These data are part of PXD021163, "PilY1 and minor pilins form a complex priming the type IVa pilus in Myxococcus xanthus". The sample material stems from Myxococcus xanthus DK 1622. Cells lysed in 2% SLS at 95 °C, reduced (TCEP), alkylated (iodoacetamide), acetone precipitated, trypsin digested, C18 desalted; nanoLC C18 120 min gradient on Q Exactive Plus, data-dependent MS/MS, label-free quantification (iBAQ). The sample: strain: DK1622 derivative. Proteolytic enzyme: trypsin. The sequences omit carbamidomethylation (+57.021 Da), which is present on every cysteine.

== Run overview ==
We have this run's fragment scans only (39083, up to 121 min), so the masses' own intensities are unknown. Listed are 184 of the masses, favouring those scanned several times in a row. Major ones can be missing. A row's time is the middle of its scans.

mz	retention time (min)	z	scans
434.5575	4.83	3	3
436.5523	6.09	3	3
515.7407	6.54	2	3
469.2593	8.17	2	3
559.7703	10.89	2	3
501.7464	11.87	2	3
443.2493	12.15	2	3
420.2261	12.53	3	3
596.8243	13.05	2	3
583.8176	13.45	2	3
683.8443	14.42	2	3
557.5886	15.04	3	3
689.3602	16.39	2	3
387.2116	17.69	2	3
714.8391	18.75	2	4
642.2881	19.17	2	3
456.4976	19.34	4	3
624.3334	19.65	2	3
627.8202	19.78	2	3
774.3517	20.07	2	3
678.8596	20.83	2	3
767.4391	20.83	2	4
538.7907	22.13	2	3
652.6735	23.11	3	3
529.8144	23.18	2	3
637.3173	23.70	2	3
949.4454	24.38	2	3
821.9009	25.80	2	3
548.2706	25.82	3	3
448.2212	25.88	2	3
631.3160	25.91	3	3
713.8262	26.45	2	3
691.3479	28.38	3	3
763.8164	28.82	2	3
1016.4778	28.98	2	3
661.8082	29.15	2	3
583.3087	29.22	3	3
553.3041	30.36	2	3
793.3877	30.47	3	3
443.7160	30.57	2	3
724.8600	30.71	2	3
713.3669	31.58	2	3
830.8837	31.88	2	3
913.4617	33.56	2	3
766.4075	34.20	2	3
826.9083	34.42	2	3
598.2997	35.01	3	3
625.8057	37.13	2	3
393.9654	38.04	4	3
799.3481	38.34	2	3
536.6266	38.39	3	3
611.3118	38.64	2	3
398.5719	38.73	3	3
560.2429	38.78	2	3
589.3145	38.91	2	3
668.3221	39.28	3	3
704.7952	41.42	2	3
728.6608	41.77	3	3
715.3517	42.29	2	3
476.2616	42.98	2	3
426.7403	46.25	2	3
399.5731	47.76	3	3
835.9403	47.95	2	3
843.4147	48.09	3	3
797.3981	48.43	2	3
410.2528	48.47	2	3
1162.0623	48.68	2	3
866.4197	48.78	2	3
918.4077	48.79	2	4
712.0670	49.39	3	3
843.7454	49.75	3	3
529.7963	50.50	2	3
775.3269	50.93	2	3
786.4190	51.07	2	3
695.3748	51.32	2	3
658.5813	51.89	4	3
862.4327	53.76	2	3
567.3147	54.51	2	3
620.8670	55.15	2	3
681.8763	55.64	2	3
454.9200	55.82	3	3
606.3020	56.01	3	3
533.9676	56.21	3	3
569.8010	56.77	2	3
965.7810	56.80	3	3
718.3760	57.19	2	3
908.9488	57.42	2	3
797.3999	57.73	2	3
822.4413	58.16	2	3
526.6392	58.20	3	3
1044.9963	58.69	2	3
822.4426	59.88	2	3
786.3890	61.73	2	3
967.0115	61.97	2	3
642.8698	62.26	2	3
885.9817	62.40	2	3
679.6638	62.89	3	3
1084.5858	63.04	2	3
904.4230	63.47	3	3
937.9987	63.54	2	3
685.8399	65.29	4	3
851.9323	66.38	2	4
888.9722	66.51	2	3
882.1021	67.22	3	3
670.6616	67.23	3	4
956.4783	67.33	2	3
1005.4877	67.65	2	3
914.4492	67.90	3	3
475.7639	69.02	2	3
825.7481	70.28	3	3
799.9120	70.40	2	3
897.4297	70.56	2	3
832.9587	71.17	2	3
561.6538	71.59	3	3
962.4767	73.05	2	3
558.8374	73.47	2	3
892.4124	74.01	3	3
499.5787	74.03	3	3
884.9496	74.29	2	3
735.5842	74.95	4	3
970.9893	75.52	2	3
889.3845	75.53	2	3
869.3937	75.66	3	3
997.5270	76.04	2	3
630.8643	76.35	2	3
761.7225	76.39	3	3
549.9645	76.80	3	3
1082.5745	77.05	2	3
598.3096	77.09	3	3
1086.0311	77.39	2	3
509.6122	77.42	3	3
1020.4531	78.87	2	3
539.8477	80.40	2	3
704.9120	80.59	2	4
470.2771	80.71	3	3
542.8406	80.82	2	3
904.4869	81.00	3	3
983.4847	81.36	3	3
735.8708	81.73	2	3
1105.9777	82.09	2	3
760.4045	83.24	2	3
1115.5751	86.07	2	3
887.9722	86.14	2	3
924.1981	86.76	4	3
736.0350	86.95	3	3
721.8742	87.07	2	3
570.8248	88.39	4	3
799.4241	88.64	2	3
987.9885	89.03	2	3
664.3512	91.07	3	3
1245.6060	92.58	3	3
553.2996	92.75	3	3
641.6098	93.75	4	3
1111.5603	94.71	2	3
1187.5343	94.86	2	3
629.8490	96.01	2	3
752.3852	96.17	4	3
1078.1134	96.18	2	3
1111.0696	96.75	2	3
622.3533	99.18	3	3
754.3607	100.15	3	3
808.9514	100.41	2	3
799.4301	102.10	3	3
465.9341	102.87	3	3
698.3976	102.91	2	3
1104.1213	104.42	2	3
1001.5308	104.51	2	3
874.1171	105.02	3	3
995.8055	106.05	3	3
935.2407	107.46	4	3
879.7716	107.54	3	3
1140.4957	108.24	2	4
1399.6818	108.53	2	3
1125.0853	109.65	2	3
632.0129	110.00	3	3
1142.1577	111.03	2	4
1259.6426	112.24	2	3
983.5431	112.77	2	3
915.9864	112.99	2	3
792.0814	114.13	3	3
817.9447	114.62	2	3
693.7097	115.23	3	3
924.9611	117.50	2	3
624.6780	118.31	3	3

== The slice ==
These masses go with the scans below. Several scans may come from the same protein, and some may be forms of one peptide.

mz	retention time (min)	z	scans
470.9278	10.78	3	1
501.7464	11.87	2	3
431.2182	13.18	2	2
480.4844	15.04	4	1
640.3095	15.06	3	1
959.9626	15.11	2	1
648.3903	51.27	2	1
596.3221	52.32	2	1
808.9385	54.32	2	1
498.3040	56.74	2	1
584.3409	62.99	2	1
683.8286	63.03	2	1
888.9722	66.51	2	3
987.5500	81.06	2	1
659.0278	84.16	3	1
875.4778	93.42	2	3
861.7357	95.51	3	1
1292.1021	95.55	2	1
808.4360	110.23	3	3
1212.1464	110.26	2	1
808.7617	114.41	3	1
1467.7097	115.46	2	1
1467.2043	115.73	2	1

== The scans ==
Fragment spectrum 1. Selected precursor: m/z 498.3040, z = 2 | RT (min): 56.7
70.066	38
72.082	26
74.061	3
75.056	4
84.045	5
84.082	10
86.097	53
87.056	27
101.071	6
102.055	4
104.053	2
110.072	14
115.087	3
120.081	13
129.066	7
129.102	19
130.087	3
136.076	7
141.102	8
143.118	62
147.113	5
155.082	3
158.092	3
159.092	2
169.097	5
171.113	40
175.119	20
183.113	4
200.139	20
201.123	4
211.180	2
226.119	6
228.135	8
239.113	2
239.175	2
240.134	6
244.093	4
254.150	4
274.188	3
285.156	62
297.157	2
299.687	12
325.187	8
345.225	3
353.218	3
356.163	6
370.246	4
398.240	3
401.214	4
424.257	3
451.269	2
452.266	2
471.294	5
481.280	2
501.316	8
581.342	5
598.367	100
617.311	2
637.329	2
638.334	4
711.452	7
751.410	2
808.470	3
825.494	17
Peptide: GINLPGVAVR, firm, 99%
Source protein: Pyruvate kinase (pyk, Q1CYU9)
Assigned peaks: [(70.07, "imm. P"), (72.08, "imm. V"), (86.10, "imm. L/I"), (87.06, "imm. N"), (143.12, "a(2)"), (155.08, "int PG"), (158.09, "y(1)-NH3"), (171.11, "b(2)"), (175.12, "y(1)"), (200.14, "int IN-CO"), (228.14, "int IN"), (254.15, "int PGV"), (274.19, "y(2)"), (285.16, "b(3)"), (299.69, "y(6)²⁺"), (325.19, "int NLP"), (345.23, "y(3)"), (370.25, "a(4)"), (398.24, "b(4)"), (424.26, "int PGVAV"), (501.32, "y(5)"), (581.34, "y(6)-NH3"), (598.37, "y(6)"), (711.45, "y(7)"), (808.47, "y(8)-NH3"), (825.49, "y(8)")]

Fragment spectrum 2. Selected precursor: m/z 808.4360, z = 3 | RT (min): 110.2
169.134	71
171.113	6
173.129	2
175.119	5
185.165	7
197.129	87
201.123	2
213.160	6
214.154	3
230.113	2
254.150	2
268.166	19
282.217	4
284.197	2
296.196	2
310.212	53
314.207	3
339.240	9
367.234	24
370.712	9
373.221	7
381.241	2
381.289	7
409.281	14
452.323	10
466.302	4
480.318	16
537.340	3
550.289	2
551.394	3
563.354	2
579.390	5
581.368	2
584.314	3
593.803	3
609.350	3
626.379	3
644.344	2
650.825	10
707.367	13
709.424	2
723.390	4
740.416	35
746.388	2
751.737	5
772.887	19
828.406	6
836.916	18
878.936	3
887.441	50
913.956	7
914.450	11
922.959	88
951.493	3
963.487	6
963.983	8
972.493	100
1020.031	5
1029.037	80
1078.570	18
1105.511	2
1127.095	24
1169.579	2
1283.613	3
Peptide: GLPVIVATQMLNSMIDNPRPTR, firm, 99%
Source protein: Pyruvate kinase (pyk, Q1CYU9)
Assigned peaks: [(169.13, "int PV-CO"), (171.11, "b(2)"), (175.12, "y(1)"), (185.17, "int VI-CO"), (197.13, "int PV"), (213.16, "int VI"), (230.11, "int TQ"), (268.17, "b(3)"), (284.20, "int IVA"), (310.21, "int LPV"), (339.24, "a(4)"), (367.23, "b(4)"), (370.71, "y(6)²⁺"), (373.22, "y(3)"), (409.28, "int PVIV"), (452.32, "a(5)"), (480.32, "b(5)"), (550.29, "y(9)²⁺"), (551.39, "a(6)"), (579.39, "b(6)"), (581.37, "int PVIVAT"), (593.80, "y(10)²⁺"), (609.35, "y(5)-NH3"), (626.38, "y(5)"), (650.83, "y(11)²⁺"), (707.37, "y(12)²⁺"), (723.39, "y(6)-NH3"), (740.42, "y(6)"), (751.74, "y(20)³⁺"), (772.89, "y(13)²⁺"), (828.41, "y(14)-NH3²⁺"), (836.92, "y(14)²⁺"), (887.44, "y(15)²⁺"), (913.96, "y(16)-H2O²⁺"), (914.45, "y(16)-NH3²⁺"), (922.96, "y(16)²⁺"), (951.49, "y(8)-NH3"), (963.49, "y(17)-H2O²⁺"), (963.98, "y(17)-NH3²⁺"), (972.49, "y(17)²⁺"), (1020.03, "y(18)-H2O²⁺"), (1029.04, "y(18)²⁺"), (1078.57, "y(19)²⁺"), (1127.10, "y(20)²⁺"), (1169.58, "y(10)-NH3"), (1283.61, "y(11)-NH3")]

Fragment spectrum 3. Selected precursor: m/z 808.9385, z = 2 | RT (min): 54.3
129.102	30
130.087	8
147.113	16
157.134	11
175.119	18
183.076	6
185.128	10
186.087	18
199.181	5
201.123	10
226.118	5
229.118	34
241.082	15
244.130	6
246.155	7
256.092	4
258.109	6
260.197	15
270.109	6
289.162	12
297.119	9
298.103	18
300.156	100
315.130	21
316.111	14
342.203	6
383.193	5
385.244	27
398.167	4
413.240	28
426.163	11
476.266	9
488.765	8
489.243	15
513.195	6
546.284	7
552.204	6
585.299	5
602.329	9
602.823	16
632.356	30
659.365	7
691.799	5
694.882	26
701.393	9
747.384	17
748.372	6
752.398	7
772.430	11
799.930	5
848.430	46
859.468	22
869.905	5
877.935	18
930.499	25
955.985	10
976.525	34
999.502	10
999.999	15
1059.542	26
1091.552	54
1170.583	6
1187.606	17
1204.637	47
Peptide: LDAILDKTDGVMVAR, firm, 99%
Source protein: Pyruvate kinase (pyk, Q1CYU9)
Assigned peaks: [(157.13, "int AI-CO"), (175.12, "y(1)"), (185.13, "int AI"), (201.12, "a(2)"), (229.12, "b(2)"), (244.13, "int DK"), (246.16, "y(2)"), (300.16, "b(3)"), (342.20, "int ILD"), (385.24, "a(4)"), (413.24, "b(4)"), (476.27, "y(4)"), (488.77, "y(9)²⁺"), (546.28, "y(10)²⁺"), (602.82, "y(11)²⁺"), (632.36, "y(6)"), (659.37, "y(12)²⁺"), (694.88, "y(13)²⁺"), (747.38, "y(7)"), (752.40, "y(14)²⁺"), (799.93, "precursor-H2O²⁺"), (848.43, "y(8)"), (976.53, "y(9)"), (1091.55, "y(10)"), (1187.61, "y(11)-NH3"), (1204.64, "y(11)")]

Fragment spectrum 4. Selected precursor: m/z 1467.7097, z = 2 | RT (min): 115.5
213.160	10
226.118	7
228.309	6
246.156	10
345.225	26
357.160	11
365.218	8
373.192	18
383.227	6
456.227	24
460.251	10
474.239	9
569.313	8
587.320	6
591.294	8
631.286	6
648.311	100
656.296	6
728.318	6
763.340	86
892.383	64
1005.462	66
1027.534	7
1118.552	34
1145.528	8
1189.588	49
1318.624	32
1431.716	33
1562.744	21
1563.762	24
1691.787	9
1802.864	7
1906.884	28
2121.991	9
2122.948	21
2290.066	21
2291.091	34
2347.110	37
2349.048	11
Peptide: IVCTLGPASQSQEMLEALLEN[Deamidated]GMDVAR isolated at M+1, good, 90%
Source protein: Pyruvate kinase (pyk, Q1CYU9)
Assigned peaks: [(213.16, "b(2)"), (226.12, "int GPA"), (246.16, "y(2)"), (345.23, "y(3)"), (373.19, "b(3)"), (456.23, "b(4)-H2O"), (460.25, "y(4)"), (474.24, "b(4)"), (569.31, "b(5)-H2O"), (587.32, "b(5)"), (591.29, "y(5)"), (631.29, "y(6)-NH3"), (648.31, "y(6)"), (763.34, "y(7)"), (892.38, "y(8)"), (1005.46, "y(9)"), (1027.53, "b(10)"), (1118.55, "y(10)"), (1145.53, "y(21)²⁺"), (1189.59, "y(11)"), (1318.62, "y(12)"), (1431.72, "y(13)"), (1562.74, "y(14)"), (1691.79, "y(15)"), (1802.86, "y(16)-NH3"), (1906.88, "y(17)"), (2121.99, "y(19)"), (2290.07, "y(21)"), (2347.11, "y(22)")]

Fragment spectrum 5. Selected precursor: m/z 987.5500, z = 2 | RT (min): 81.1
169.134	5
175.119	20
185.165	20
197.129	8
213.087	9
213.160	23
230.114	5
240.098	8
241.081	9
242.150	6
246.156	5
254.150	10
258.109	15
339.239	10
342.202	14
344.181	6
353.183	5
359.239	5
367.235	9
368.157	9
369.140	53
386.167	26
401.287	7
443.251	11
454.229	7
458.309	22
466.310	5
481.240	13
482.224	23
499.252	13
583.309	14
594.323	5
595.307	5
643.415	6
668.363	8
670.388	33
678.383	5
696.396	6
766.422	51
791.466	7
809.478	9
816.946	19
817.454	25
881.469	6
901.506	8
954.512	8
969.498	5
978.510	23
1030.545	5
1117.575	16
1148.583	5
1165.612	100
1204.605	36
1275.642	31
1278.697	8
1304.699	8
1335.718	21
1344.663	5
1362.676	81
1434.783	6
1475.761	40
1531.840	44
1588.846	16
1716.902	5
Peptide: VLETPVGLPNHFPDVIAR, good, 90%
Source protein: Pyruvate kinase (pyk, Q1CYU9)
Assigned peaks: [(169.13, "int PV-CO"), (175.12, "y(1)"), (185.17, "a(2)"), (197.13, "int PV"), (213.09, "int PD"), (213.16, "b(2)"), (246.16, "y(2)"), (254.15, "int PVG"), (342.20, "b(3)"), (344.18, "int LET"), (359.24, "y(3)"), (367.24, "int PVGL"), (443.25, "b(4)"), (458.31, "y(4)"), (583.31, "y(10)²⁺"), (668.36, "y(12)²⁺"), (670.39, "y(6)"), (678.38, "b(7)-H2O"), (696.40, "b(7)"), (766.42, "y(14)²⁺"), (791.47, "b(8)-H2O"), (809.48, "b(8)"), (816.95, "y(15)²⁺"), (817.45, "y(7)"), (881.47, "y(16)²⁺"), (954.51, "y(8)"), (1148.58, "y(10)-NH3"), (1165.61, "y(10)"), (1278.70, "y(11)"), (1304.70, "b(12)"), (1335.72, "y(12)"), (1434.78, "y(13)"), (1531.84, "y(14)")]
Further peaks fit a co-eluting peptide: QEQLLSASSEEELELLR, charge 2, m/z 987.51; its peaks: b(2) 258.11, b(3) 386.17, y(3) 401.29, b(4) 499.25, y(5) 643.42, y(8) 1030.55, y(9) 1117.58, y(10) 1204.61, y(11) 1275.64, y(12) 1362.68, y(13) 1475.76, y(14) 1588.85, y(15) 1716.90

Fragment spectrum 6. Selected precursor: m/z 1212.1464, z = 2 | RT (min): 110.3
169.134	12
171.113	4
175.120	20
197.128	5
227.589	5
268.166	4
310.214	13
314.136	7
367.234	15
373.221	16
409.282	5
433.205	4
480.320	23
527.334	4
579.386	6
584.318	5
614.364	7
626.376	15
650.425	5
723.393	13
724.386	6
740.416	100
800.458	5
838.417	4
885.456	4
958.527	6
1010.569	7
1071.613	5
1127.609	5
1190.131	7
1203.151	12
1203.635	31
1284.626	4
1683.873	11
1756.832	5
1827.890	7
The same neutral mass as scan 2, at another charge and at about the same time. Shared peaks include that scan's b(3), b(4), b(5), b(6), y(1), y(3), y(5) and y(6).
Peptide: GLPVIVATQMLNSMIDNPRPTR, firm, 99%
Source protein: Pyruvate kinase (pyk, Q1CYU9)
Assigned peaks: [(169.13, "int PV-CO"), (171.11, "b(2)"), (175.12, "y(1)"), (197.13, "int PV"), (268.17, "b(3)"), (310.21, "int LPV"), (367.23, "b(4)"), (373.22, "y(3)"), (409.28, "int PVIV"), (480.32, "b(5)"), (579.39, "b(6)"), (626.38, "y(5)"), (650.43, "b(7)"), (723.39, "y(6)-NH3"), (740.42, "y(6)"), (838.42, "y(7)-NH3"), (1010.57, "b(10)"), (1203.15, "precursor-H2O²⁺"), (1203.64, "precursor-NH3²⁺"), (1683.87, "b(16)"), (1827.89, "y(16)-NH3")]

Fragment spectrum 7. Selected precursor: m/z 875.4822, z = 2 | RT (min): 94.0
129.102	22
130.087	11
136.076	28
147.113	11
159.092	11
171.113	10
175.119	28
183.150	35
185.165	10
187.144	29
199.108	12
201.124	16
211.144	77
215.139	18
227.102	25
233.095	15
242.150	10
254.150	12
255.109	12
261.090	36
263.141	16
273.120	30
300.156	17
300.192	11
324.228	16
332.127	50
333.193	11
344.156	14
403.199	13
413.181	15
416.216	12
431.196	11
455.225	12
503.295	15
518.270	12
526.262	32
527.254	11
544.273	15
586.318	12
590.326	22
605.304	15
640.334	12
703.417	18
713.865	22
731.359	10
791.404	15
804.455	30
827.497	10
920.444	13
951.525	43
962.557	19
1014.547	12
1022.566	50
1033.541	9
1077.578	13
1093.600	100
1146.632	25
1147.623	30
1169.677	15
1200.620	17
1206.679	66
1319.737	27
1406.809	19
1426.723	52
Peptide: ASNASLIAAFTLSGVTAR, firm, 99%
Source protein: Pyruvate kinase (pyk, Q1CYU9)
Assigned peaks: [(175.12, "y(1)"), (255.11, "b(3)-H2O"), (273.12, "b(3)"), (344.16, "b(4)"), (413.18, "b(5)-H2O"), (503.30, "y(5)"), (526.26, "b(6)-H2O"), (544.27, "b(6)"), (590.33, "y(6)"), (640.33, "b(7)-NH3"), (703.42, "y(7)"), (804.46, "y(8)"), (951.53, "y(9)"), (1022.57, "y(10)"), (1093.60, "y(11)"), (1206.68, "y(12)"), (1406.81, "y(14)")]

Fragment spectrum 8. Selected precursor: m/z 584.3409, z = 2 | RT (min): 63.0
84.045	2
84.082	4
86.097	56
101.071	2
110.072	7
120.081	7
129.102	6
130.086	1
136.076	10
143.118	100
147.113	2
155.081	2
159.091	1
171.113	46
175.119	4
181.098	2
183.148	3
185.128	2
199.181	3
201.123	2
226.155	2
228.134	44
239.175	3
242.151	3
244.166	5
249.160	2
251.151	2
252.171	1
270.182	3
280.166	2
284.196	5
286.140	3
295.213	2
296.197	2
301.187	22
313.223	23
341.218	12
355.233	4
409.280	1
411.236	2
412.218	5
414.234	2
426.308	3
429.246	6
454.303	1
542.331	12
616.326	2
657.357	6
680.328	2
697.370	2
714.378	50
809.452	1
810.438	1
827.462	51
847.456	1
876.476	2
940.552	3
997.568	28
Peptide: AVGILGDLQGPK, firm, 99%
Source protein: Pyruvate kinase (pyk, Q1CYU9)
Assigned peaks: [(84.05, "imm. Q-NH3"), (84.08, "imm. K-NH3"), (86.10, "imm. L/I"), (101.07, "imm. Q"), (129.10, "y(1)-H2O"), (130.09, "y(1)-NH3"), (143.12, "a(2)"), (147.11, "y(1)"), (155.08, "int GP"), (171.11, "b(2)"), (226.16, "y(2)-H2O"), (228.13, "b(3)"), (242.15, "int LQ"), (244.17, "y(2)"), (270.18, "int VGI"), (284.20, "int GIL"), (286.14, "int LGD"), (301.19, "y(3)"), (313.22, "a(4)"), (341.22, "b(4)"), (411.24, "y(4)-H2O"), (412.22, "y(4)-NH3"), (414.23, "y(8)²⁺"), (426.31, "a(5)"), (429.25, "y(4)"), (454.30, "b(5)"), (542.33, "y(5)"), (657.36, "y(6)"), (714.38, "y(7)"), (809.45, "y(8)-H2O"), (810.44, "y(8)-NH3"), (827.46, "y(8)"), (940.55, "y(9)"), (997.57, "y(10)")]

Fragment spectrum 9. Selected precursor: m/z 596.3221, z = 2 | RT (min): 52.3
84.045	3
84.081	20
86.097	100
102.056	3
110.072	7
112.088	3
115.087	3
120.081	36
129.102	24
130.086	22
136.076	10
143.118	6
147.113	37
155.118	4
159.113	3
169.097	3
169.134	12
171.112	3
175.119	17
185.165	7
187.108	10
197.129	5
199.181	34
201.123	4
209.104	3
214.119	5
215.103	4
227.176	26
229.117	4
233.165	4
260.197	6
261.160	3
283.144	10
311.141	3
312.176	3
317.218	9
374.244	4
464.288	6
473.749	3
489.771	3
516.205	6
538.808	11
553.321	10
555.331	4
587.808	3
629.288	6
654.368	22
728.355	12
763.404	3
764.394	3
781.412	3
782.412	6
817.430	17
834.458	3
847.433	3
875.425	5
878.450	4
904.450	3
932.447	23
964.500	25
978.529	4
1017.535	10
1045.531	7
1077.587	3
Peptide: DREDLVFGIK, firm, 99%
Source protein: Pyruvate kinase (pyk, Q1CYU9)
Assigned peaks: [(84.05, "imm. E-H2O"), (84.08, "imm. K-NH3"), (86.10, "imm. L/I"), (102.06, "imm. E"), (112.09, "imm. R-NH3"), (120.08, "imm. F"), (129.10, "y(1)-H2O"), (130.09, "y(1)-NH3"), (143.12, "int GI-CO"), (147.11, "y(1)"), (171.11, "int GI"), (201.12, "int DL-CO"), (229.12, "int DL"), (260.20, "y(2)"), (317.22, "y(3)"), (464.29, "y(4)"), (516.21, "b(4)"), (538.81, "y(9)²⁺"), (587.81, "precursor-NH3²⁺"), (629.29, "b(5)"), (728.36, "b(6)"), (847.43, "a(7)"), (875.43, "b(7)"), (904.45, "a(8)"), (932.45, "b(8)"), (1017.54, "a(9)"), (1045.53, "b(9)")]

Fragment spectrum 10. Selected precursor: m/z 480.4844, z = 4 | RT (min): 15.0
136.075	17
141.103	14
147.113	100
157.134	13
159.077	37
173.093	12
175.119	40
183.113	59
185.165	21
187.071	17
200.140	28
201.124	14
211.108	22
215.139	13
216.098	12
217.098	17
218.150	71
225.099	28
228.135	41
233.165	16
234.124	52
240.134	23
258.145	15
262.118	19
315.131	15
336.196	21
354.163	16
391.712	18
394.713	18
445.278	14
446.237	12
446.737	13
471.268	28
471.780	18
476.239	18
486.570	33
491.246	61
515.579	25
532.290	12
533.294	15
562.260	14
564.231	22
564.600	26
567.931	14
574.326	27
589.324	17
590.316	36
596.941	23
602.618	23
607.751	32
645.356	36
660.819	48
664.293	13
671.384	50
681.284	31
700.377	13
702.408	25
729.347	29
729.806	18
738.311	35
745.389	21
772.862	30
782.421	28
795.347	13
Peptide: LNFSHGSHEQHAENIAK, firm, 99%
Source protein: Pyruvate kinase (pyk, Q1CYU9)
Assigned peaks: [(147.11, "y(1)"), (200.14, "a(2)"), (201.12, "y(2)-NH3"), (211.11, "b(2)-NH3"), (218.15, "y(2)"), (228.14, "b(2)"), (315.13, "int AEN"), (391.71, "y(7)²⁺"), (445.28, "y(4)"), (446.74, "y(8)-H2O²⁺"), (486.57, "y(13)³⁺"), (515.58, "y(14)³⁺"), (564.60, "y(15)³⁺"), (567.93, "b(15)³⁺"), (574.33, "y(5)"), (602.62, "y(16)³⁺"), (645.36, "y(6)"), (660.82, "y(12)²⁺"), (664.29, "b(12)-H2O²⁺"), (729.35, "y(13)²⁺"), (772.86, "y(14)²⁺"), (782.42, "y(7)")]

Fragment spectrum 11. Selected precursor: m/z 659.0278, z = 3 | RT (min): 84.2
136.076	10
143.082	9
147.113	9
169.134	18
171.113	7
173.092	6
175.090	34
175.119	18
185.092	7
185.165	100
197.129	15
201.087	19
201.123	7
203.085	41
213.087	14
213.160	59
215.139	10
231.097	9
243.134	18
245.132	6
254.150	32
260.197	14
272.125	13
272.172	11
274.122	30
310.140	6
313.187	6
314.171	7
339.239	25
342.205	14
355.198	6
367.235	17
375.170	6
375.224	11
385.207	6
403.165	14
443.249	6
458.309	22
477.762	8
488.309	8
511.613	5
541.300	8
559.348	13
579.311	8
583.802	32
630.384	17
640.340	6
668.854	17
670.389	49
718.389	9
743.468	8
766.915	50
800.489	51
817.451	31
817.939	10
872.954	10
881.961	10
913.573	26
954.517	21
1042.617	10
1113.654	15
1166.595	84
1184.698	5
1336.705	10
Against scan 5, this peptide measures about 0.98 Da heavier. Recurring here: scan 5's b(2), b(3), b(4), y(1), y(4), y(6), y(7) and y(8). Moved by the same mass, divided by the ion's charge: scan 5's y(10) to 1166.60, y(10)²⁺ to 583.80, y(12) to 1336.71, y(12)²⁺ to 668.85, y(14)²⁺ to 766.92.
Peptide: VLETPVGLPN[Deamidated]HFPDVIAR, firm, 98%
Source protein: Pyruvate kinase (pyk, Q1CYU9)
Assigned peaks: [(169.13, "int PV-CO"), (171.11, "int GL"), (175.12, "y(1)"), (185.09, "int PN[Deamidated]-CO"), (185.17, "a(2)"), (197.13, "int PV"), (213.09, "int PN[Deamidated]"), (213.16, "b(2)"), (215.14, "int LE-CO"), (231.10, "int ET"), (243.13, "int LE"), (254.15, "int PVG"), (342.21, "b(3)"), (355.20, "int TPVG"), (367.24, "int PVGL"), (443.25, "b(4)"), (458.31, "y(4)"), (477.76, "y(8)²⁺"), (579.31, "int PVGLPN[Deamidated]"), (583.80, "y(10)²⁺"), (640.34, "y(11)²⁺"), (668.85, "y(12)²⁺"), (670.39, "y(6)"), (718.39, "y(13)²⁺"), (766.92, "y(14)²⁺"), (817.45, "y(7)"), (872.95, "y(16)-H2O²⁺"), (881.96, "y(16)²⁺"), (954.52, "y(8)"), (1166.60, "y(10)"), (1336.71, "y(12)")]

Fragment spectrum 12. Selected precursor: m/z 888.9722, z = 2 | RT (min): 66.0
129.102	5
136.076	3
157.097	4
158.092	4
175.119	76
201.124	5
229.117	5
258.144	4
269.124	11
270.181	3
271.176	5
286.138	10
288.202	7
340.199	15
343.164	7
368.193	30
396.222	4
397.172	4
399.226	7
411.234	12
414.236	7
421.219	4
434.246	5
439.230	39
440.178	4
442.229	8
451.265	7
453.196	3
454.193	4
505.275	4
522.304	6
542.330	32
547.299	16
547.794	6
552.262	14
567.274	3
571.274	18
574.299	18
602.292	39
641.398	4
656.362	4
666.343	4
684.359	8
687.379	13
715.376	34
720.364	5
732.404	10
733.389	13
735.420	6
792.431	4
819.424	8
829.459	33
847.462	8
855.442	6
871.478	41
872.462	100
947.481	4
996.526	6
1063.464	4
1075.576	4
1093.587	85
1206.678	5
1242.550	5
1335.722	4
Peptide: GDLGVEIPPEEVPAVQK, firm, 99%
Source protein: Pyruvate kinase (pyk, Q1CYU9)
Assigned peaks: [(129.10, "y(1)-H2O"), (258.14, "a(3)"), (270.18, "int LGV"), (286.14, "b(3)"), (343.16, "b(4)"), (396.22, "int PAVQ"), (399.23, "int LGVE"), (414.24, "a(5)"), (442.23, "b(5)"), (453.20, "int PPEE"), (542.33, "y(5)"), (547.30, "y(10)²⁺"), (571.27, "b(6)"), (641.40, "y(6)"), (656.36, "a(7)"), (666.34, "b(7)-H2O"), (684.36, "b(7)"), (996.53, "y(9)"), (1075.58, "y(10)-H2O"), (1093.59, "y(10)"), (1206.68, "y(11)"), (1335.72, "y(12)")]

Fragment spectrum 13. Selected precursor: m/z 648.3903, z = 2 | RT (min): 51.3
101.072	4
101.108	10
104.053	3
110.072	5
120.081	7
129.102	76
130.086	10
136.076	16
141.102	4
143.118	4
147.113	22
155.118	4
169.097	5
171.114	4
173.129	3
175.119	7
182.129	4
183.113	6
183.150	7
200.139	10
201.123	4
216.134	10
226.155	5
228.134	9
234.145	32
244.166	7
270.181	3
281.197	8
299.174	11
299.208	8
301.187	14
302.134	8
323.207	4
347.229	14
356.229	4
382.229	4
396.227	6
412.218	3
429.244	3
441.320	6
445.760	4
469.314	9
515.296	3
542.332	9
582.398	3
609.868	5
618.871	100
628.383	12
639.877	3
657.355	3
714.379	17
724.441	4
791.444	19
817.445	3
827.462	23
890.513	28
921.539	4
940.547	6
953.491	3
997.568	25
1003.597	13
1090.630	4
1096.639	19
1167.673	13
Relative to scan 8, this peptide measures about 128.10 Da heavier. Recurring here: that scan's y(3), y(4), y(5), y(6), y(7), y(8), y(9) and y(10). Shifted by that mass: scan 8's b(2) to 299.21 (b(3) here), b(3) to 356.23 (b(4) here), b(4) to 469.31 (b(5) here), b(5) to 582.40 (b(6) here).
Peptide: KAVGILGDLQGPK, firm, 99%
Source protein: Pyruvate kinase (pyk, Q1CYU9)
Assigned peaks: [(101.07, "imm. Q"), (101.11, "a(1)"), (129.10, "y(1)-H2O"), (130.09, "y(1)-NH3"), (147.11, "y(1)"), (182.13, "b(2)-H2O"), (183.11, "b(2)-NH3"), (200.14, "b(2)"), (226.16, "y(2)-H2O"), (228.13, "int AVG"), (244.17, "y(2)"), (270.18, "int VGI"), (281.20, "b(3)-H2O"), (299.21, "b(3)"), (301.19, "y(3)"), (356.23, "b(4)"), (396.23, "int LQGP"), (412.22, "y(4)-NH3"), (429.24, "y(4)"), (441.32, "a(5)"), (469.31, "b(5)"), (542.33, "y(5)"), (582.40, "b(6)"), (639.88, "precursor-NH3²⁺"), (657.36, "y(6)"), (714.38, "y(7)"), (827.46, "y(8)"), (940.55, "y(9)"), (997.57, "y(10)"), (1096.64, "y(11)"), (1167.67, "y(12)")]

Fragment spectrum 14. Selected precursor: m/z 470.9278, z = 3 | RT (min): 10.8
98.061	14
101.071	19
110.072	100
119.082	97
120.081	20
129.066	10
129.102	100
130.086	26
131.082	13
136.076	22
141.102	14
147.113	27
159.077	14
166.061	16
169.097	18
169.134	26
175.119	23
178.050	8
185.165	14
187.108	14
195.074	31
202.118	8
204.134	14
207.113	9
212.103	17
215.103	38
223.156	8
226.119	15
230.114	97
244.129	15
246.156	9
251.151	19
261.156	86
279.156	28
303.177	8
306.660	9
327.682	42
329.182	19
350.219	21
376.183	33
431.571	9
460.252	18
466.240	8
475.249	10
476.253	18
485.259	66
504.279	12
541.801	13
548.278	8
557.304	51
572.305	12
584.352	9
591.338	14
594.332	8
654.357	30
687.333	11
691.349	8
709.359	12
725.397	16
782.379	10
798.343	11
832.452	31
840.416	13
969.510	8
Peptide: TQVIHGGTLKN[Deamidated]NK, good, 95%
Source protein: Pyruvate kinase (pyk, Q1CYU9)
Assigned peaks: [(101.07, "imm. Q"), (110.07, "imm. H"), (129.10, "y(1)-H2O"), (130.09, "y(1)-NH3"), (131.08, "y(2)²⁺"), (147.11, "y(1)"), (202.12, "a(2)"), (212.10, "b(2)-H2O"), (230.11, "b(2)"), (244.13, "y(2)-NH3"), (261.16, "y(2)"), (329.18, "b(3)"), (350.22, "int VIH"), (376.18, "y(3)"), (476.25, "y(9)-H2O²⁺"), (485.26, "y(9)²⁺"), (504.28, "y(4)"), (541.80, "y(10)²⁺"), (591.34, "y(11)²⁺"), (832.45, "y(8)"), (969.51, "y(9)")]

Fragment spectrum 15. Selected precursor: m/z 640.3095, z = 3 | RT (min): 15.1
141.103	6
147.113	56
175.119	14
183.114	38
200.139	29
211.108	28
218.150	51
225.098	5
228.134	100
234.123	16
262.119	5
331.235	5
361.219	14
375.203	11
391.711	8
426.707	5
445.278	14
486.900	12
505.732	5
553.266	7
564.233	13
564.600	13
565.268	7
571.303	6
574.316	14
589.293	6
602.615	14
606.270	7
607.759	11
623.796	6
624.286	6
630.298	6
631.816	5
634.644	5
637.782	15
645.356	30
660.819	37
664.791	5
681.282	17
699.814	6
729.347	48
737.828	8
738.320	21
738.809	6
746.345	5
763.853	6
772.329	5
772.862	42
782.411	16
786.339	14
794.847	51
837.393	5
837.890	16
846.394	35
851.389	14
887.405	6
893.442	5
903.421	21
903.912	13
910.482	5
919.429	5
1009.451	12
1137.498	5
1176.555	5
Same neutral mass as scan 10, in a different charge state and at about the same time. Shared peaks include that scan's y(6), y(7), y(7)²⁺, y(12)²⁺, y(13)²⁺, y(14)²⁺, y(15)³⁺ and y(16)³⁺.
Peptide: LNFSHGSHEQHAENIAK, firm, 99%
Source protein: Pyruvate kinase (pyk, Q1CYU9)
Assigned peaks: [(147.11, "y(1)"), (200.14, "a(2)"), (211.11, "b(2)-NH3"), (218.15, "y(2)"), (225.10, "int SH"), (228.13, "b(2)"), (234.12, "int NF-CO"), (262.12, "int NF"), (331.24, "y(3)"), (375.20, "b(3)"), (391.71, "y(7)²⁺"), (445.28, "y(4)"), (564.60, "y(15)³⁺"), (574.32, "y(5)"), (602.62, "y(16)³⁺"), (623.80, "y(11)-NH3²⁺"), (634.64, "precursor-NH3³⁺"), (637.78, "b(11)²⁺"), (645.36, "y(6)"), (660.82, "y(12)²⁺"), (664.79, "b(12)-NH3²⁺"), (729.35, "y(13)²⁺"), (737.83, "b(13)²⁺"), (763.85, "y(14)-H2O²⁺"), (772.86, "y(14)²⁺"), (782.41, "y(7)"), (786.34, "b(14)-NH3²⁺"), (794.85, "b(14)²⁺"), (837.39, "y(15)-H2O²⁺"), (837.89, "y(15)-NH3²⁺"), (846.39, "y(15)²⁺"), (851.39, "b(15)²⁺"), (893.44, "y(8)-NH3"), (903.42, "y(16)²⁺"), (910.48, "y(8)"), (1009.45, "b(9)"), (1137.50, "b(10)"), (1176.56, "y(10)")]

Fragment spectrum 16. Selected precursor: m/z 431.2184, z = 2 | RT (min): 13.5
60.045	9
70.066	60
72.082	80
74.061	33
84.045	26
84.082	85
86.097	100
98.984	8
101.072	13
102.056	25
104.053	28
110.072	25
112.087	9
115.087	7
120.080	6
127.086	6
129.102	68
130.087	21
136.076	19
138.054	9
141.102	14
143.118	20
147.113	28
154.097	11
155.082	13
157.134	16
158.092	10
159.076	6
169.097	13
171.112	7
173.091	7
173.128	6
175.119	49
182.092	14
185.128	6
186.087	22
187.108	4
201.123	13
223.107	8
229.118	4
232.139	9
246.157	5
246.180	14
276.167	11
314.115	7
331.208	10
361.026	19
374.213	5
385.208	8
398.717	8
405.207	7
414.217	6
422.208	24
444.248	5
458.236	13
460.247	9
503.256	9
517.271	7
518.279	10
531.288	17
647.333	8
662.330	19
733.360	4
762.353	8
Peptide: QAMAEVGR, firm, 99%
Source protein: Pyruvate kinase (pyk, Q1CYU9)
Assigned peaks: [(72.08, "imm. V"), (84.05, "imm. E-H2O"), (101.07, "a(1)"), (102.06, "imm. E"), (104.05, "imm. M"), (112.09, "imm. R-NH3"), (158.09, "y(1)-NH3"), (175.12, "y(1)"), (182.09, "b(2)-H2O"), (232.14, "y(2)"), (314.12, "b(3)-NH3"), (331.21, "y(3)"), (422.21, "precursor-H2O²⁺"), (460.25, "y(4)"), (531.29, "y(5)"), (662.33, "y(6)"), (733.36, "y(7)")]

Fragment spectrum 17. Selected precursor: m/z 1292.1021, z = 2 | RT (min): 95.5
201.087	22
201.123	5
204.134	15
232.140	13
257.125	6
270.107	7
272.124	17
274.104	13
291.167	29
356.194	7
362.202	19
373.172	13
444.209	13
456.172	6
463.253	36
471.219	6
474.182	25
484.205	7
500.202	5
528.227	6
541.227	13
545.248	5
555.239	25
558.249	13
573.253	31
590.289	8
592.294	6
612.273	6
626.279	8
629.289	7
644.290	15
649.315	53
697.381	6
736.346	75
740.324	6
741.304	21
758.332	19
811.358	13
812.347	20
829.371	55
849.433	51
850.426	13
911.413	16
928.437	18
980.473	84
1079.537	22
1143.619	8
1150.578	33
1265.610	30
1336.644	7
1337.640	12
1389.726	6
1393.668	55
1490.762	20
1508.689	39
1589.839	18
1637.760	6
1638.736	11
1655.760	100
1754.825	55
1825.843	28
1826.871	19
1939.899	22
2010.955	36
Peptide: AEASDVANAVFDGADAVMLSGETASGK, firm, 99%
Source protein: Pyruvate kinase (pyk, Q1CYU9)
Assigned peaks: [(201.09, "b(2)"), (201.12, "int LS"), (204.13, "y(2)"), (257.13, "int ANA"), (272.12, "b(3)"), (274.10, "int ASD"), (291.17, "y(3)"), (356.19, "int VANA"), (362.20, "y(4)"), (373.17, "int ASDV"), (456.17, "b(5)-H2O"), (463.25, "y(5)"), (474.18, "b(5)"), (555.24, "b(6)-H2O"), (573.25, "b(6)"), (592.29, "y(6)"), (626.28, "b(7)-H2O"), (644.29, "b(7)"), (649.32, "y(7)"), (736.35, "y(8)"), (740.32, "b(8)-H2O"), (741.30, "b(8)-NH3"), (758.33, "b(8)"), (811.36, "b(9)-H2O"), (812.35, "b(9)-NH3"), (829.37, "b(9)"), (849.43, "y(9)"), (911.41, "b(10)-NH3"), (928.44, "b(10)"), (980.47, "y(10)"), (1079.54, "y(11)"), (1150.58, "y(12)"), (1265.61, "y(13)"), (1336.64, "y(14)"), (1393.67, "y(15)"), (1508.69, "y(16)"), (1637.76, "y(17)-H2O"), (1638.74, "y(17)-NH3"), (1655.76, "y(17)"), (1754.83, "y(18)"), (1939.90, "y(20)"), (2010.96, "y(21)")]

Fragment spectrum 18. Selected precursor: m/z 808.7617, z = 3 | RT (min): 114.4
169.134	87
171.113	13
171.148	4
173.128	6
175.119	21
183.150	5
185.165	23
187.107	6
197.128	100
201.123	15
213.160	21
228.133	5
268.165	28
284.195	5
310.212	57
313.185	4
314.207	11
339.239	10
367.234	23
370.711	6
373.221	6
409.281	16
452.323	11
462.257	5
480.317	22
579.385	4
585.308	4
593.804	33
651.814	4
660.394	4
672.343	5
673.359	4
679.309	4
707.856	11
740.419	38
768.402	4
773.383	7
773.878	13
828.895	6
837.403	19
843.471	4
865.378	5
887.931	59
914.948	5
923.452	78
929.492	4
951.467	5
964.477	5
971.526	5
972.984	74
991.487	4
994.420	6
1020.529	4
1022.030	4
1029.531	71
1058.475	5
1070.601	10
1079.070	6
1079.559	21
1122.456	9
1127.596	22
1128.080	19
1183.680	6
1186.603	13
Compared with scan 2, the neutral mass is about 0.98 Da heavier. Shared peaks include scan 2's b(4), b(5), b(6), y(1), y(3), y(6), y(6)²⁺ and y(10)²⁺. Moved by the same mass, divided by the ion's charge: scan 2's y(12)²⁺ to 707.86, y(13)²⁺ to 773.38, y(14)²⁺ to 837.40, y(15)²⁺ to 887.93, y(16)²⁺ to 923.45.
Peptide: GLPVIVATQMLN[Deamidated]SMIDNPRPTR, firm, 98%
Source protein: Pyruvate kinase (pyk, Q1CYU9)
Assigned peaks: [(169.13, "int PV-CO"), (171.11, "b(2)"), (175.12, "y(1)"), (185.17, "int VI-CO"), (197.13, "int PV"), (213.16, "int VI"), (268.17, "b(3)"), (284.20, "int IVA"), (310.21, "int LPV"), (339.24, "a(4)"), (367.23, "b(4)"), (370.71, "y(6)²⁺"), (373.22, "y(3)"), (409.28, "int PVIV"), (452.32, "a(5)"), (480.32, "b(5)"), (579.39, "b(6)"), (593.80, "y(10)²⁺"), (707.86, "y(12)²⁺"), (740.42, "y(6)"), (773.38, "y(13)²⁺"), (828.90, "y(14)-NH3²⁺"), (837.40, "y(14)²⁺"), (887.93, "y(15)²⁺"), (914.95, "y(16)-NH3²⁺"), (923.45, "y(16)²⁺"), (964.48, "y(17)-NH3²⁺"), (972.98, "y(17)²⁺"), (1020.53, "y(18)-H2O²⁺"), (1029.53, "y(18)²⁺"), (1079.07, "y(19)²⁺"), (1127.60, "y(20)²⁺"), (1186.60, "y(10)")]

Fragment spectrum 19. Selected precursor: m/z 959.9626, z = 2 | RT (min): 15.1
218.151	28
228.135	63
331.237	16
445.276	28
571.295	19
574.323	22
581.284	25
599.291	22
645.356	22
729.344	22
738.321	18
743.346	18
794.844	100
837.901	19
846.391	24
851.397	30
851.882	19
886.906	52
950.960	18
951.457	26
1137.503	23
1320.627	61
The same neutral mass as scan 10, in a different charge state and at about the same time. The peaks in common include scan 10's b(2), y(2), y(4), y(5), y(6) and y(13)²⁺.
Peptide: LNFSHGSHEQHAENIAK, firm, 99%
Source protein: Pyruvate kinase (pyk, Q1CYU9)
Assigned peaks: [(218.15, "y(2)"), (228.14, "b(2)"), (331.24, "y(3)"), (445.28, "y(4)"), (571.30, "a(5)"), (574.32, "y(5)"), (581.28, "b(5)-H2O"), (599.29, "b(5)"), (645.36, "y(6)"), (729.34, "y(13)²⁺"), (743.35, "b(7)"), (794.84, "b(14)²⁺"), (837.90, "y(15)-NH3²⁺"), (846.39, "y(15)²⁺"), (851.40, "b(15)²⁺"), (886.91, "b(16)²⁺"), (950.96, "precursor-H2O²⁺"), (951.46, "precursor-NH3²⁺"), (1137.50, "b(10)"), (1320.63, "y(12)")]

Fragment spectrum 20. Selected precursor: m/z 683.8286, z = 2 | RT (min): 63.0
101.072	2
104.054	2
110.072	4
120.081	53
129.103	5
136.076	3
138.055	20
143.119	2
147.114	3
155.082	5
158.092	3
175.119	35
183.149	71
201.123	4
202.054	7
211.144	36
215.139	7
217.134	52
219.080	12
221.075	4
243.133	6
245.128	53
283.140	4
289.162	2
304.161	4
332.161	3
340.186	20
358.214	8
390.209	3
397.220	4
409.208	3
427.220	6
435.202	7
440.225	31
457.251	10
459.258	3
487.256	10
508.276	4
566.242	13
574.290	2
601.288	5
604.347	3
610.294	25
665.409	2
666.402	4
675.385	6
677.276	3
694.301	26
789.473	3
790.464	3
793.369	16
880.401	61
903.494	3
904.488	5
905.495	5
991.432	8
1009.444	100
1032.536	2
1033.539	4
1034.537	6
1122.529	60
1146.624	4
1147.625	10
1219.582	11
Peptide: FPIESVQMMER, firm, 99%
Source protein: Pyruvate kinase (pyk, Q1CYU9)
Assigned peaks: [(101.07, "imm. Q"), (104.05, "imm. M"), (120.08, "imm. F"), (158.09, "y(1)-NH3"), (175.12, "y(1)"), (183.15, "int PI-CO"), (211.14, "int PI"), (215.14, "int IE-CO"), (217.13, "a(2)"), (243.13, "int IE"), (245.13, "b(2)"), (304.16, "y(2)"), (340.19, "int PIE"), (358.21, "b(3)"), (427.22, "int PIES"), (435.20, "y(3)"), (459.26, "a(4)"), (487.26, "b(4)"), (566.24, "y(4)"), (574.29, "b(5)"), (601.29, "y(10)-H2O²⁺"), (610.29, "y(10)²⁺"), (677.28, "y(5)-NH3"), (694.30, "y(5)"), (793.37, "y(6)"), (880.40, "y(7)"), (991.43, "y(8)-H2O"), (1009.44, "y(8)"), (1122.53, "y(9)"), (1219.58, "y(10)")]
Further peaks fit a co-eluting peptide: AM[Oxidation]LEDIATLTGGR, charge 2, m/z 682.35; its peaks: b(2) 219.08, y(3) 289.16, b(3) 332.16, y(4) 390.21, y(9) 903.49, y(10) 1032.54

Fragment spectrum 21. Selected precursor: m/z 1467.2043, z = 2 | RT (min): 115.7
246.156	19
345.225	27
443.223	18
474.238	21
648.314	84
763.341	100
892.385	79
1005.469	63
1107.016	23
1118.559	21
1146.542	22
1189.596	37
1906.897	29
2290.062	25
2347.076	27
Peptide: IVCTLGPASQSQEMLEALLEN[Deamidated]GMDVAR, good, 90%
Source protein: Pyruvate kinase (pyk, Q1CYU9)
Assigned peaks: [(246.16, "y(2)"), (345.23, "y(3)"), (443.22, "y(4)-NH3"), (474.24, "b(4)"), (648.31, "y(6)"), (763.34, "y(7)"), (892.39, "y(8)"), (1005.47, "y(9)"), (1118.56, "y(10)"), (1189.60, "y(11)"), (1906.90, "y(17)"), (2290.06, "y(21)"), (2347.08, "y(22)")]

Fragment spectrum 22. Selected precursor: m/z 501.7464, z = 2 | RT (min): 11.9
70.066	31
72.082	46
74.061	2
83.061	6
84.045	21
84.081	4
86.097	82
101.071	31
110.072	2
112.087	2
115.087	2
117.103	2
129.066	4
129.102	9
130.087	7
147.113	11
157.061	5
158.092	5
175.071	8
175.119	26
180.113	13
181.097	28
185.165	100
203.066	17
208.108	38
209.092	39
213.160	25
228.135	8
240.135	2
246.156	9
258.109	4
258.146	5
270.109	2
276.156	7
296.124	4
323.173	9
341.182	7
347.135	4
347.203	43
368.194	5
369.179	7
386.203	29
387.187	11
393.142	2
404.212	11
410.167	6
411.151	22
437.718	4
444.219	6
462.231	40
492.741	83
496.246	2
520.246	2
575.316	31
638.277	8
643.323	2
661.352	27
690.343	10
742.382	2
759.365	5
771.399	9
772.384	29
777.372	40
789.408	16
Peptide: QPSDLDTAR, firm, 99%
Source protein: Pyruvate kinase (pyk, Q1CYU9)
Assigned peaks: [(70.07, "imm. P"), (74.06, "imm. T"), (84.05, "imm. Q-NH3"), (86.10, "imm. L/I"), (101.07, "a(1)"), (112.09, "imm. R-NH3"), (158.09, "y(1)-NH3"), (175.07, "int SD-CO"), (175.12, "y(1)"), (203.07, "int SD"), (208.11, "b(2)-H2O"), (209.09, "b(2)-NH3"), (246.16, "y(2)"), (296.12, "b(3)-NH3"), (347.20, "y(3)"), (410.17, "b(4)-H2O"), (411.15, "b(4)-NH3"), (437.72, "y(8)²⁺"), (444.22, "y(4)-H2O"), (462.23, "y(4)"), (492.74, "precursor-H2O²⁺"), (575.32, "y(5)"), (638.28, "b(6)-H2O"), (690.34, "y(6)"), (759.37, "y(7)-H2O"), (777.37, "y(7)")]

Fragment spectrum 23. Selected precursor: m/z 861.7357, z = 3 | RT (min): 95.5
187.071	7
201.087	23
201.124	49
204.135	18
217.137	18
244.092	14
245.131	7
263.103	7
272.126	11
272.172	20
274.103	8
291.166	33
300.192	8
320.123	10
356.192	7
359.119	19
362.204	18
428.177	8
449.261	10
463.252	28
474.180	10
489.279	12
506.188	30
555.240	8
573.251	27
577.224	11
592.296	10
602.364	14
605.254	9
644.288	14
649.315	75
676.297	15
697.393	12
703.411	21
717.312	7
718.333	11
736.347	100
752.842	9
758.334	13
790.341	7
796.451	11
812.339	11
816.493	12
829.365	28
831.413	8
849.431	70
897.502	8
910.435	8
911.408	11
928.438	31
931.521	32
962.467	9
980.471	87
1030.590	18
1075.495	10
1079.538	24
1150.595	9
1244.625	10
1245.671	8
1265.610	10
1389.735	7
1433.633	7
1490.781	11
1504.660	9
Same neutral mass as scan 17, at another charge and at about the same time. The peaks in common include that scan's y(5), y(6), y(7), y(8), y(9), y(10), y(11) and y(13).
Peptide: AEASDVANAVFDGADAVMLSGETASGK, firm, 99%
Source protein: Pyruvate kinase (pyk, Q1CYU9)
Assigned peaks: [(187.07, "int AD"), (201.09, "b(2)"), (204.14, "y(2)"), (217.14, "int ML-CO"), (244.09, "int DGA"), (245.13, "int ML"), (263.10, "int FD"), (272.13, "b(3)"), (274.10, "int ASD"), (291.17, "y(3)"), (320.12, "int FDG"), (356.19, "int VANA"), (359.12, "int DGAD"), (362.20, "y(4)"), (463.25, "y(5)"), (474.18, "b(5)"), (555.24, "b(6)-H2O"), (573.25, "b(6)"), (592.30, "y(6)"), (644.29, "b(7)"), (649.32, "y(7)"), (718.33, "y(8)-H2O"), (736.35, "y(8)"), (758.33, "b(8)"), (812.34, "b(9)-NH3"), (829.37, "b(9)"), (831.41, "y(9)-H2O"), (849.43, "y(9)"), (910.44, "b(10)-H2O"), (911.41, "b(10)-NH3"), (928.44, "b(10)"), (962.47, "y(10)-H2O"), (980.47, "y(10)"), (1075.50, "b(11)"), (1079.54, "y(11)"), (1265.61, "y(13)"), (1433.63, "b(15)"), (1504.66, "b(16)")]
Further peaks fit a co-eluting peptide: TVVPLGTSGAIVTSGNTVDLTLSNLR, charge 3, m/z 862.48; its peaks: b(2) 201.12, b(3) 300.19, y(4) 489.28, y(5) 602.36, y(6) 703.41, y(7) 816.49, y(8) 931.52, y(9) 1030.59, y(13) 1389.74, y(14) 1490.78

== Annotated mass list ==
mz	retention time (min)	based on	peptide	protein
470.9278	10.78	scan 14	TQVIHGGTLKN[Deamidated]NK	pyk
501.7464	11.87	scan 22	QPSDLDTAR	pyk
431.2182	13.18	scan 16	QAMAEVGR	pyk
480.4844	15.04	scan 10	LNFSHGSHEQHAENIAK	pyk
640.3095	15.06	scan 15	LNFSHGSHEQHAENIAK	pyk
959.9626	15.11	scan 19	LNFSHGSHEQHAENIAK	pyk
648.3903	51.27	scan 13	KAVGILGDLQGPK	pyk
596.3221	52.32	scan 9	DREDLVFGIK	pyk
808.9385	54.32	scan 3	LDAILDKTDGVMVAR	pyk
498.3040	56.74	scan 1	GINLPGVAVR	pyk
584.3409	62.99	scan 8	AVGILGDLQGPK	pyk
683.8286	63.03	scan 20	FPIESVQMMER	pyk
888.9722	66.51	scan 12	GDLGVEIPPEEVPAVQK	pyk
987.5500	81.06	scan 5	VLETPVGLPNHFPDVIAR	pyk
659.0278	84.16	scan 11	VLETPVGLPN[Deamidated]HFPDVIAR	pyk
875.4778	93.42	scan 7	ASNASLIAAFTLSGVTAR	pyk
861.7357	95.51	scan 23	AEASDVANAVFDGADAVMLSGETASGK	pyk
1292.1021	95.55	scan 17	AEASDVANAVFDGADAVMLSGETASGK	pyk
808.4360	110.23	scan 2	GLPVIVATQMLNSMIDNPRPTR	pyk
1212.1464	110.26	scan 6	GLPVIVATQMLNSMIDNPRPTR	pyk
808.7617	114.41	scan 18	GLPVIVATQMLN[Deamidated]SMIDNPRPTR	pyk
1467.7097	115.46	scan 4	IVCTLGPASQSQEMLEALLEN[Deamidated]GMDVAR isolated at M+1	pyk
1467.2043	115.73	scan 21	IVCTLGPASQSQEMLEALLEN[Deamidated]GMDVAR	pyk

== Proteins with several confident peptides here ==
- Scans 1, 2, 3, 4, 5, 6, 7, 8, 9, 10, 11, 12, 13, 14, 15, 16, 17, 18, 19, 20, 21, 22 and 23: 16 peptides of Pyruvate kinase (pyk, Q1CYU9). These scans cover residues 6-49, 59-71, 144-166, 174-183, 196-212, 229-260, 270-329, 347-364 and 372-389 of its 477 residues.